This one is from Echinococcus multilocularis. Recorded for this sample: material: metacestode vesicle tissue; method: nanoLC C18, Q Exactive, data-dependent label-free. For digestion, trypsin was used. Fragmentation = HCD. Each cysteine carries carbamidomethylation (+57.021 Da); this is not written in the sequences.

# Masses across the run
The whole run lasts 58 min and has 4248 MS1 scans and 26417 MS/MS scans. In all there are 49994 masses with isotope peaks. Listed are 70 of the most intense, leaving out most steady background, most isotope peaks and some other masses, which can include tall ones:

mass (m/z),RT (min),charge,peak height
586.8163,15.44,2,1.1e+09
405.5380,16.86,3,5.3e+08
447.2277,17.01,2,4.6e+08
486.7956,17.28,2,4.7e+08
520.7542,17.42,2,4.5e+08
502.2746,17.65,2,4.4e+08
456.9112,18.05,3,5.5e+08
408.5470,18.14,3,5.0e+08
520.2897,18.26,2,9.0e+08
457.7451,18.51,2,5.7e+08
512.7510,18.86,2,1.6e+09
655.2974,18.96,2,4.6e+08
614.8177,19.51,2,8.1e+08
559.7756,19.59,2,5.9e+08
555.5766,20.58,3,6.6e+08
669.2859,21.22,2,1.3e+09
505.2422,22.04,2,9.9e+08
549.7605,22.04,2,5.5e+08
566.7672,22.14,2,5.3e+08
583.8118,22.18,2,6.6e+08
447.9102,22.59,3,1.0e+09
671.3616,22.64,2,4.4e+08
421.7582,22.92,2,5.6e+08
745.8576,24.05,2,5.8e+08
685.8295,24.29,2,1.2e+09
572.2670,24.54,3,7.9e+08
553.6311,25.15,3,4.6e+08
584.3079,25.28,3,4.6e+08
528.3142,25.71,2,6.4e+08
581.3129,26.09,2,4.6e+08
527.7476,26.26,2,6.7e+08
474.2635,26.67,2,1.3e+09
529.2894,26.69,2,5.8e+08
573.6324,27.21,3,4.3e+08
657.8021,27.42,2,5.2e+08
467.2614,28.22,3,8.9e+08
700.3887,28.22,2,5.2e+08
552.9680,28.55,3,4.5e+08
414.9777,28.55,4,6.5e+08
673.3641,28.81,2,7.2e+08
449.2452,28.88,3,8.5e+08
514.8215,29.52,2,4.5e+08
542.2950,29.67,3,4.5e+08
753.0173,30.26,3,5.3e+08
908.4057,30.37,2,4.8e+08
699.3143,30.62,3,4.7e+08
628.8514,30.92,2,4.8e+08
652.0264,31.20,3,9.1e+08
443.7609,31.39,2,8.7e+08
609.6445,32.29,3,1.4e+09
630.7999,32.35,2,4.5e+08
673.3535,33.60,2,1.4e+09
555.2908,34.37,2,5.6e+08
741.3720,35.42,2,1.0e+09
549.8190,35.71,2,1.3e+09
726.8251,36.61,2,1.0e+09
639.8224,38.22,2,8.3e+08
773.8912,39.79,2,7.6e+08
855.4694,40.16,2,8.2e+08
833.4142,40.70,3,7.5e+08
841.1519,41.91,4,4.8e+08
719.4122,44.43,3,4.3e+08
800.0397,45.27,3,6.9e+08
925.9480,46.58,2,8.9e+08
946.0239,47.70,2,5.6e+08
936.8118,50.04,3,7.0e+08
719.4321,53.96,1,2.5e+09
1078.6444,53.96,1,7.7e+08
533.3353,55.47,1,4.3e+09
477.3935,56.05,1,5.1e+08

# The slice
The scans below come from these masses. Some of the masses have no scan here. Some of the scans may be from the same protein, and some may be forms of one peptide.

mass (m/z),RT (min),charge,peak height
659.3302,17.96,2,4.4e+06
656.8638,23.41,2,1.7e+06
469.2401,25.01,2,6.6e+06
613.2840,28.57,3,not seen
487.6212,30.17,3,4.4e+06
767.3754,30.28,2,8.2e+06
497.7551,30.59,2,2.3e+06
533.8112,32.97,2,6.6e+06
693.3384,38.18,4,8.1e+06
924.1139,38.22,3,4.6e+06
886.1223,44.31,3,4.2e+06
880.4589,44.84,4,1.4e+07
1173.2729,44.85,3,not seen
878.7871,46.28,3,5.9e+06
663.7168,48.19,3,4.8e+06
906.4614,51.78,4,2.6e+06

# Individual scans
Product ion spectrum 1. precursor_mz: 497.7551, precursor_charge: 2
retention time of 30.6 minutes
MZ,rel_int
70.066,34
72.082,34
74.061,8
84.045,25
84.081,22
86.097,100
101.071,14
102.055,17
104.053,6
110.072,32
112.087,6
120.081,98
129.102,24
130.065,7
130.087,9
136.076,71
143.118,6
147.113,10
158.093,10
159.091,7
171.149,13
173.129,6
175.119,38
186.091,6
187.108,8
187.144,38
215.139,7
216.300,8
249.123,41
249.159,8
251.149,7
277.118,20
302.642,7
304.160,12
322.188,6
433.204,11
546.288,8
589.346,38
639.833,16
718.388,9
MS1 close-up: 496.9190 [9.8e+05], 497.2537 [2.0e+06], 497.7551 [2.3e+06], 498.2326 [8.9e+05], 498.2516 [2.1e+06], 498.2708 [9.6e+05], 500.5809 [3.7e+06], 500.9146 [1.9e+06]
Fragment annotation:
70.066,P immonium
84.045,E-H2O immonium
86.097,L/I immonium
102.055,E immonium
112.087,R-NH3 immonium
120.081,F immonium
158.093,y1-NH3
175.119,y1
249.123,a2
277.118,b2
322.188,y2
589.346,y5
718.388,y6
Possible sequences: {"FEEPGLFR": 0.99}
From: Inositol polyphosphate 5 phosphatase OCRL 1 (EmuJ_000933200, A0A068YAU2)

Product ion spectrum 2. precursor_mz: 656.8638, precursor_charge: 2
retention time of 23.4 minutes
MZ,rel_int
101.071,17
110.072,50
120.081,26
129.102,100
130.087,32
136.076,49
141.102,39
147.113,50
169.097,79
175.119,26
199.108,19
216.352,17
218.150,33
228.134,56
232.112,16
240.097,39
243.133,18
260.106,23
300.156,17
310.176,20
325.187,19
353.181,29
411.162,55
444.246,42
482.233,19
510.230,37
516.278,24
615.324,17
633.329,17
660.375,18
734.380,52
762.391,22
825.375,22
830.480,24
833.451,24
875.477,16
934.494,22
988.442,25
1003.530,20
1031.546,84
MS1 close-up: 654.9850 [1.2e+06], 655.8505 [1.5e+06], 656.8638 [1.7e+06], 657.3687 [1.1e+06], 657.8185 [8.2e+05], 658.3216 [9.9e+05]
Fragment annotation:
141.102,a2
169.097,b2
175.119,y1
516.278,y10++
615.324,y6-H2O
633.329,y6
734.380,y7
833.451,y8
934.494,y9
1031.546,y10
Possible sequences: {"APLPTVTTTANAR": 0.99}
From: Inositol polyphosphate 5 phosphatase OCRL 1 (EmuJ_000933200, A0A068YAU2)

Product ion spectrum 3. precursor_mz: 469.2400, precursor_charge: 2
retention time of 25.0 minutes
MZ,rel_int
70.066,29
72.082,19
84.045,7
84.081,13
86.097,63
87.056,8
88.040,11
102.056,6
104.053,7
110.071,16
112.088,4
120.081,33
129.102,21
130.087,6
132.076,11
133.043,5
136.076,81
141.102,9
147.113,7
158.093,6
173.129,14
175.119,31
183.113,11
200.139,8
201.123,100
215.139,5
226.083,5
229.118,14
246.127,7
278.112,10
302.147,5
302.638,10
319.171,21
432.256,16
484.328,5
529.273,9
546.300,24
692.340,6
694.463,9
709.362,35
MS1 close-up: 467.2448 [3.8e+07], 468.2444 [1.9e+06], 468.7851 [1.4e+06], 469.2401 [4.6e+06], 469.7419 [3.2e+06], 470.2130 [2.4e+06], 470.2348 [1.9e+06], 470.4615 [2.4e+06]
Fragment annotation:
86.097,L/I immonium
87.056,N immonium
88.040,a1
112.088,R-NH3 immonium
136.076,Y immonium
158.093,y1-NH3
175.119,y1
201.123,a2
229.118,b2
278.112,internal YN
302.147,y3-NH3
319.171,y3
432.256,y4
529.273,y5-NH3
546.300,y5
692.340,y6-NH3
709.362,y6
Possible sequences: {"DLYNLGSR": 0.99}
From: 2-phosphoxylose phosphatase 1 (EmuJ_000391250, A0A068Y3M1)

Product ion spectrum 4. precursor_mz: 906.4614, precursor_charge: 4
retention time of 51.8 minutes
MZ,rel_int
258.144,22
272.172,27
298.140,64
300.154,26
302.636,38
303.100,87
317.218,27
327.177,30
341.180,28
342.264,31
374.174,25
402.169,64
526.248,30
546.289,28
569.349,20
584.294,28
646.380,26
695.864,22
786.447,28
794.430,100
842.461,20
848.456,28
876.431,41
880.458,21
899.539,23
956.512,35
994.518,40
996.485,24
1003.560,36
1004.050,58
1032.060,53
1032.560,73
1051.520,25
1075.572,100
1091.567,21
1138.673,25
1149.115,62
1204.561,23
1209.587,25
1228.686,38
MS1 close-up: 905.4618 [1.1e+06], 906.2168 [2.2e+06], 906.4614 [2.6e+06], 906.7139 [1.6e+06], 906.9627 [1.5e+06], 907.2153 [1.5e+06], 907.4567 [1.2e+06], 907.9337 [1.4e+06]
Fragment annotation:
298.140,internal PEA
300.154,internal ALD
317.218,y3
341.180,b6++
546.289,b10++
584.294,b5
646.380,y6
695.864,b13++
794.430,b7
1051.520,y19-NH3++
1091.567,b10
1209.587,y22++
Possible sequences: {"KHNGFPIPEALDALQSEMDHYGAVELLSELLGK with an M+1 precursor": 0.90}
From: 2-phosphoxylose phosphatase 1 (EmuJ_000391250, A0A068Y3M1)

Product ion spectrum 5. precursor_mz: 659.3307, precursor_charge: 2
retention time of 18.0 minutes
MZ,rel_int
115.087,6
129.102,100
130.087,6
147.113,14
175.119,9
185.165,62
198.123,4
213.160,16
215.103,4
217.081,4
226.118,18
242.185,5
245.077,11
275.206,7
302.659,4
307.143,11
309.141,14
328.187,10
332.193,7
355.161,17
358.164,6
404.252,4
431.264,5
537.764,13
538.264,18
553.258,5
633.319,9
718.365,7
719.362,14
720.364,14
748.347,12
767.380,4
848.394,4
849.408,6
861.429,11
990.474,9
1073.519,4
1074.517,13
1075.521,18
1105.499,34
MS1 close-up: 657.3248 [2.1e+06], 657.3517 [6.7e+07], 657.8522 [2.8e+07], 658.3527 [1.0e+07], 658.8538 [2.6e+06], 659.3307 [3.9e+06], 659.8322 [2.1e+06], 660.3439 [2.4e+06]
Fragment annotation:
129.102,y1-H2O
130.087,y1-NH3
147.113,y1
185.165,a2
213.160,b2
275.206,y2
328.187,b3
358.164,internal DEL
404.252,y3
553.258,y9++
633.319,y5
748.347,y6
861.429,y7
990.474,y8
1105.499,y9
Possible sequences: {"LVDELDNDEKK": 0.99}
From: 2-phosphoxylose phosphatase 1 (EmuJ_000391250, A0A068Y3M1)

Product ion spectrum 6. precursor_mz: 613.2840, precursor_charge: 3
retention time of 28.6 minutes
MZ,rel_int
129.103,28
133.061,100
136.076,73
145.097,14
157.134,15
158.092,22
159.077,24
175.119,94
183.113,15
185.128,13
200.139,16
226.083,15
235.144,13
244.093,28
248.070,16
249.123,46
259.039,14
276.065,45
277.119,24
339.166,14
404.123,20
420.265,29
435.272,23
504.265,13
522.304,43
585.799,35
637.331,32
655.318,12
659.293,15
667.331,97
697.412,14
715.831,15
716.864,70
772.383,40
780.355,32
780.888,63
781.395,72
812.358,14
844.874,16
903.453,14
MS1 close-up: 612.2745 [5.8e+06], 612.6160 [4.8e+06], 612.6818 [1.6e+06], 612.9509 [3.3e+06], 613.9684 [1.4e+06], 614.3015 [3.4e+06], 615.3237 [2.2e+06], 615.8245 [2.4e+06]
Fragment annotation:
136.076,Y immonium
157.134,internal IA-CO
158.092,y1-NH3
175.119,y1
185.128,internal IA
248.070,a2
276.065,b2
404.123,b3
504.265,y8++
522.304,y4
585.799,y9++
637.331,y5
667.331,y10++
716.864,y11++
772.383,y12-NH3++
780.888,y12++
781.395,y12++ isotope
Possible sequences: {"DCQVYYVRDDYIAR with an M+2 precursor": 0.99}
From: 2-phosphoxylose phosphatase 1 (EmuJ_000391250, A0A068Y3M1)

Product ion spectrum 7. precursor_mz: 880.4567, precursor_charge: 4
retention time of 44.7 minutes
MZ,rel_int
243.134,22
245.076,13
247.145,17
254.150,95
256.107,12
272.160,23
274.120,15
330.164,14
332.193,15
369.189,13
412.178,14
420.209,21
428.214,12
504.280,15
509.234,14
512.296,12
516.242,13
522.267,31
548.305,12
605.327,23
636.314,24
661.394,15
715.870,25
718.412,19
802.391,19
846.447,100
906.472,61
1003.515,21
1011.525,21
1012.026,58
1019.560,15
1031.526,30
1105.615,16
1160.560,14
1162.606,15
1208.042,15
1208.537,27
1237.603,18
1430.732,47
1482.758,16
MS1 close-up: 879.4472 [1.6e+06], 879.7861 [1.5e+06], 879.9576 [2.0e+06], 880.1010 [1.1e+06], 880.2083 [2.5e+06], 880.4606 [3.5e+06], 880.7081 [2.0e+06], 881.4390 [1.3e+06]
Fragment annotation:
254.150,b3-H2O
272.160,b3
332.193,y3
504.280,y5
605.327,y6
715.870,y15++
718.412,y7
906.472,y9
1019.560,y10
1430.732,y15
Possible sequences: {"GTLVDESTYDLIYRPIHLPGGEAIGMLTTAGQK with an M+2 precursor": 0.90}
From: 2-phosphoxylose phosphatase 1 (EmuJ_000391250, A0A068Y3M1)

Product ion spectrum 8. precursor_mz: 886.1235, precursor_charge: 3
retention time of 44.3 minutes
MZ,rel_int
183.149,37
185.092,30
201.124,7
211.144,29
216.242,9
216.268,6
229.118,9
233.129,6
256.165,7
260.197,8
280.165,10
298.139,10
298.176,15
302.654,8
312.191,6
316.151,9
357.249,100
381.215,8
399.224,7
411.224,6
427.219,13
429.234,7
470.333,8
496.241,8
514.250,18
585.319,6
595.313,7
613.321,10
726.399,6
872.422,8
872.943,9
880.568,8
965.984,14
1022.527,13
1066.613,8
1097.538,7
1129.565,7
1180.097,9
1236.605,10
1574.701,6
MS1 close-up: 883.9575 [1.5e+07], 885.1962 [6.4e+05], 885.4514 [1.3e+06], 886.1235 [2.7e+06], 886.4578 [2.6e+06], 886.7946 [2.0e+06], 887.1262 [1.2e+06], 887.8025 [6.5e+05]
Fragment annotation:
183.149,internal PL-CO
185.092,b2
211.144,internal PL
260.197,y2
280.165,b3-H2O
298.139,internal APE
298.176,b3
312.191,internal PLT
316.151,internal TDV
357.249,y3
381.215,b4-H2O
399.224,b4
411.224,internal PEAL
427.219,internal PLTD
429.234,internal LTDV
470.333,y4
496.241,b5-H2O
514.250,b5
595.313,b6-H2O
613.321,b6
726.399,b7
872.943,y16++
965.984,y17++
1022.527,y18++
1066.613,y10
1129.565,y20++
1180.097,y21++
Possible sequences: {"SPLTDVLWSSDCTKDAPEALIPIK": 0.99}
From: 2-phosphoxylose phosphatase 1 (EmuJ_000391250, A0A068Y3M1)

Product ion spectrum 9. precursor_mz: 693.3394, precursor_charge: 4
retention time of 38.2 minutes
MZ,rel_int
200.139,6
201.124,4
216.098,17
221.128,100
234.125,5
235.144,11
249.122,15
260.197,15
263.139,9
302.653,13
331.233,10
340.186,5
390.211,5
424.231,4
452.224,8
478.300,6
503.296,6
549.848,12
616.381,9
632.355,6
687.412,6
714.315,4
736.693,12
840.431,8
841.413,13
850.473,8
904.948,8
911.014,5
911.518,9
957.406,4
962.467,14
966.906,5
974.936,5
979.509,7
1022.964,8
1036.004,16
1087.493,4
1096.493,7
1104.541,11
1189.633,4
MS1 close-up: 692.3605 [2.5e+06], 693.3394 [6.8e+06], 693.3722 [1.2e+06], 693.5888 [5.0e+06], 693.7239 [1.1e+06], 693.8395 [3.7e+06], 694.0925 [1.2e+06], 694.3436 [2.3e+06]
Fragment annotation:
201.124,internal SL
216.098,internal TN
221.128,a2
249.122,b2
260.197,y2
331.233,y3
452.224,internal TNVH
478.300,y4
632.355,y11++
736.693,y19+++
840.431,y15++
841.413,y22+++
904.948,y16++
962.467,y17++
1036.004,y18++
1104.541,y19++
Possible sequences: {"TFTNVHFDEGTEELRNDSSLFALK": 0.90}
From: 2-phosphoxylose phosphatase 1 (EmuJ_000391250, A0A068Y3M1)

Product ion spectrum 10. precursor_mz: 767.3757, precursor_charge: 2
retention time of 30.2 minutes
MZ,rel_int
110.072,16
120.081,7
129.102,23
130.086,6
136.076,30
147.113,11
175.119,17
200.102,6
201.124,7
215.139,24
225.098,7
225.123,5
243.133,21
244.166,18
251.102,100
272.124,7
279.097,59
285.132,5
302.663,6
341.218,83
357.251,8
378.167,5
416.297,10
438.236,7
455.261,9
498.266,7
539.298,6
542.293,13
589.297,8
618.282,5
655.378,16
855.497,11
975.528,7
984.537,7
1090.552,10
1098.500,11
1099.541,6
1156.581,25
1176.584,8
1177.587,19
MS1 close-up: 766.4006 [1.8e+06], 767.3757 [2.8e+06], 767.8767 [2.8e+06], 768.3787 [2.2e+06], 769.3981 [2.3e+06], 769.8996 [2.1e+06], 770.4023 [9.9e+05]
Fragment annotation:
129.102,y1-H2O
130.086,y1-NH3
136.076,Y immonium
147.113,y1
201.124,internal SI
244.166,y2
251.102,a2
272.124,internal VGD
279.097,b2
341.218,y3
378.167,b3
438.236,y4-NH3
455.261,y4
542.293,y5
655.378,y6
855.497,y8
984.537,y9
1156.581,y11
Possible sequences: {"DYVGDESILSNPPK": 0.99}
From: 2-phosphoxylose phosphatase 1 (EmuJ_000391250, A0A068Y3M1)

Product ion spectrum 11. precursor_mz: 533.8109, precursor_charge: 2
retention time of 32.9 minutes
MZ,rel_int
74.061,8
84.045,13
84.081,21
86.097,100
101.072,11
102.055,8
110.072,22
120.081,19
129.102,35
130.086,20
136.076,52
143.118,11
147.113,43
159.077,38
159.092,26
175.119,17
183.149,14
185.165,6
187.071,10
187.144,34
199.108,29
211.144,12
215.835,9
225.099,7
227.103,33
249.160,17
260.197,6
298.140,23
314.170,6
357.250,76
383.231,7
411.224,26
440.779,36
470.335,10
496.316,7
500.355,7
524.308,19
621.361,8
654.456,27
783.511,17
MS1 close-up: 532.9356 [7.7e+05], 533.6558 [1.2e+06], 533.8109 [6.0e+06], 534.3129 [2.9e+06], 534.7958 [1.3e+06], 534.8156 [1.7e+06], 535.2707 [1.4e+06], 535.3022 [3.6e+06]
Relative to scan 8, this peptide measures about 1589.74 Da lighter. The peaks in common include scan 8's y2, y3 and y4.
Fragment annotation:
84.045,E-H2O immonium
84.081,K-NH3 immonium
86.097,L/I immonium
102.055,E immonium
129.102,y1-H2O
130.086,y1-NH3
147.113,y1
159.077,a2
183.149,internal IP-CO
187.071,b2
199.108,internal PE-CO
211.144,internal IP
227.103,internal PE
260.197,y2
298.140,internal APE
314.170,internal EAL
357.250,y3
411.224,internal PEAL
440.779,y8++
470.335,y4
524.308,internal PEALI
621.361,internal PEALIP
654.456,y6
Possible sequences: {"DAPEALIPIK": 0.99}
From: 2-phosphoxylose phosphatase 1 (EmuJ_000391250, A0A068Y3M1)

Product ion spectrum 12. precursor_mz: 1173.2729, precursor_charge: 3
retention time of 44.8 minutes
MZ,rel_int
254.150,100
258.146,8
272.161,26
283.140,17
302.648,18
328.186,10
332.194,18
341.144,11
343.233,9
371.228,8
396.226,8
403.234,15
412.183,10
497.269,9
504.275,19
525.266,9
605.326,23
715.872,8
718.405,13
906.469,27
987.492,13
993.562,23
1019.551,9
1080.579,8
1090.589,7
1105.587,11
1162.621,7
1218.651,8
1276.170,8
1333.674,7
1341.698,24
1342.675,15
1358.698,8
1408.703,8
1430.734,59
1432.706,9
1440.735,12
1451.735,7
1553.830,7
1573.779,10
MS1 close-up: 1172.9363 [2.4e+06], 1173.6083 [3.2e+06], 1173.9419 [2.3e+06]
Fragment annotation:
254.150,b3-H2O
258.146,y2-NH3
272.161,b3
328.186,internal LVD
332.194,y3
341.144,internal PGGE
343.233,a4
371.228,b4
403.234,y4
412.183,internal PGGEA
504.275,y5
525.266,internal PGGEAI
605.326,y6
715.872,y15++
718.405,y7
906.469,y9
987.492,b17++
1019.551,y10
1090.589,y11
1105.587,y21++
1276.170,y24++
1333.674,y14
1430.734,y15
1451.735,y27++
1573.779,y29++
Possible sequences: {"GTLVDESTYDLIYRPIHLPGGEAIGMLTTAGQK with an M+1 precursor": 0.99}
From: 2-phosphoxylose phosphatase 1 (EmuJ_000391250, A0A068Y3M1)

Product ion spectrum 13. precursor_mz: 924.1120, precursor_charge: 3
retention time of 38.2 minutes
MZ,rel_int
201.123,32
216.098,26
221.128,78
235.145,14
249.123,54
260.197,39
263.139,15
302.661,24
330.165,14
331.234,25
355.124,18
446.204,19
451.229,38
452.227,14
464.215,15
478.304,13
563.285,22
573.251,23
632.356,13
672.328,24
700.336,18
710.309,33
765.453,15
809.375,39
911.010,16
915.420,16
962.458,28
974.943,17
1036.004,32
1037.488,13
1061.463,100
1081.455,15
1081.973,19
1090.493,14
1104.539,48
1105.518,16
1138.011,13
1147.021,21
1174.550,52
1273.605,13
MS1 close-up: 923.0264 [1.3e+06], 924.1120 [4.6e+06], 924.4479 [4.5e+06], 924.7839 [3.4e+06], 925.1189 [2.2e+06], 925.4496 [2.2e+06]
The same neutral mass as scan 9, in a different charge state and at about the same time. Recurring here: that scan's b2, y2, y3, y4, y11++, y17++, y18++ and y19++.
Fragment annotation:
216.098,internal TN
221.128,a2
249.123,b2
260.197,y2
331.234,y3
446.204,b4-H2O
452.227,internal TNVH
464.215,b4
478.304,y4
563.285,b5
632.356,y11++
700.336,b6
765.453,y7
962.458,y17++
1036.004,y18++
1081.973,b19-NH3++
1090.493,b19++
1104.539,y19++
1138.011,b20-H2O++
1147.021,b20++
Possible sequences: {"TFTNVHFDEGTEELRNDSSLFALK": 0.90}
From: 2-phosphoxylose phosphatase 1 (EmuJ_000391250, A0A068Y3M1)
Probably mixed in: SLEQDVIHDVSGDFER, charge 2, m/z 923.43; its peaks: b2 201.123, b3 330.165, y3 451.229, b5 573.251, y6 710.309, y7 809.375, b9 1037.488, y9 1061.463, y10 1174.550

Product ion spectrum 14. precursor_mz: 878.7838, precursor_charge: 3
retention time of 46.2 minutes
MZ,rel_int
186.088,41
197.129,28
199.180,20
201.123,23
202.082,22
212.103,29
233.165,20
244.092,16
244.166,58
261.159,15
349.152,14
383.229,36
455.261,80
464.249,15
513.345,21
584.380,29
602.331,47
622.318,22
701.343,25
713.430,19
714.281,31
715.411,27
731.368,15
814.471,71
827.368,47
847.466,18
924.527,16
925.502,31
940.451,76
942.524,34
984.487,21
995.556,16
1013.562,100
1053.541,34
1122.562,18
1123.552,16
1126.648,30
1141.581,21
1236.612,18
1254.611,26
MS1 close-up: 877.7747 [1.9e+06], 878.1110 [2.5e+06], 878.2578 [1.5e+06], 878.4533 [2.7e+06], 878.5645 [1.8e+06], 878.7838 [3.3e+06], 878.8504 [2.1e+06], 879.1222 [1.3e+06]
Fragment annotation:
186.088,b2
244.166,y2
455.261,y4
602.331,y5
715.411,y6
814.471,y7
847.466,b9-NH3
925.502,y8-H2O
Possible sequences: {"GQVNGPLVVSSMEFENEVLFPNPK with an M+3 precursor": 0.65, "GQVN[Deamidated]GPLVVSSMEFENEVLFPNPK with an M+2 precursor": 0.20}
The extra dalton could be deamidation or an isotope peak.
From: 2-phosphoxylose phosphatase 1 (EmuJ_000391250, A0A068Y3M1)

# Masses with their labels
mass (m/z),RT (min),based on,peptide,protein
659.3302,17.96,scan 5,LVDELDNDEKK,2-phosphoxylose phosphatase 1 (A0A068Y3M1)
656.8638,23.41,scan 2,APLPTVTTTANAR,Inositol polyphosphate 5 phosphatase OCRL 1 (A0A068YAU2)
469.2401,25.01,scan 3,DLYNLGSR,2-phosphoxylose phosphatase 1 (A0A068Y3M1)
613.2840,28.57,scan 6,DCQVYYVRDDYIAR with an M+2 precursor,2-phosphoxylose phosphatase 1 (A0A068Y3M1)
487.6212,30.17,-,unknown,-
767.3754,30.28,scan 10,DYVGDESILSNPPK,2-phosphoxylose phosphatase 1 (A0A068Y3M1)
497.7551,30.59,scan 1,FEEPGLFR,Inositol polyphosphate 5 phosphatase OCRL 1 (A0A068YAU2)
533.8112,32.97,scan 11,DAPEALIPIK,2-phosphoxylose phosphatase 1 (A0A068Y3M1)
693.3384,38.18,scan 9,TFTNVHFDEGTEELRNDSSLFALK,2-phosphoxylose phosphatase 1 (A0A068Y3M1)
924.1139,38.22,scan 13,TFTNVHFDEGTEELRNDSSLFALK,2-phosphoxylose phosphatase 1 (A0A068Y3M1)
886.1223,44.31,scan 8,SPLTDVLWSSDCTKDAPEALIPIK,2-phosphoxylose phosphatase 1 (A0A068Y3M1)
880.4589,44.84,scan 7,GTLVDESTYDLIYRPIHLPGGEAIGMLTTAGQK with an M+2 precursor,2-phosphoxylose phosphatase 1 (A0A068Y3M1)
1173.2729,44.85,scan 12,GTLVDESTYDLIYRPIHLPGGEAIGMLTTAGQK with an M+1 precursor,2-phosphoxylose phosphatase 1 (A0A068Y3M1)
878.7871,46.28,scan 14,GQVNGPLVVSSMEFENEVLFPNPK with an M+3 precursor (uncertain),2-phosphoxylose phosphatase 1 (A0A068Y3M1)
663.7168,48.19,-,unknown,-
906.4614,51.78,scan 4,KHNGFPIPEALDALQSEMDHYGAVELLSELLGK with an M+1 precursor,2-phosphoxylose phosphatase 1 (A0A068Y3M1)

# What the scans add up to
- Scans 1 and 2: 2 peptides of Inositol polyphosphate 5 phosphatase OCRL 1 (EmuJ_000933200, A0A068YAU2). These scans cover residues 317-329 and 928-935 of its 1088 residues.
- Scans 3, 4, 5, 6, 7, 8, 9, 10, 11, 12, 13 and 14: 10 peptides of 2-phosphoxylose phosphatase 1 (EmuJ_000391250, A0A068Y3M1). These scans cover residues 47-70, 77-117, 121-134, 162-209, 221-231 and 235-281 of its 466 residues.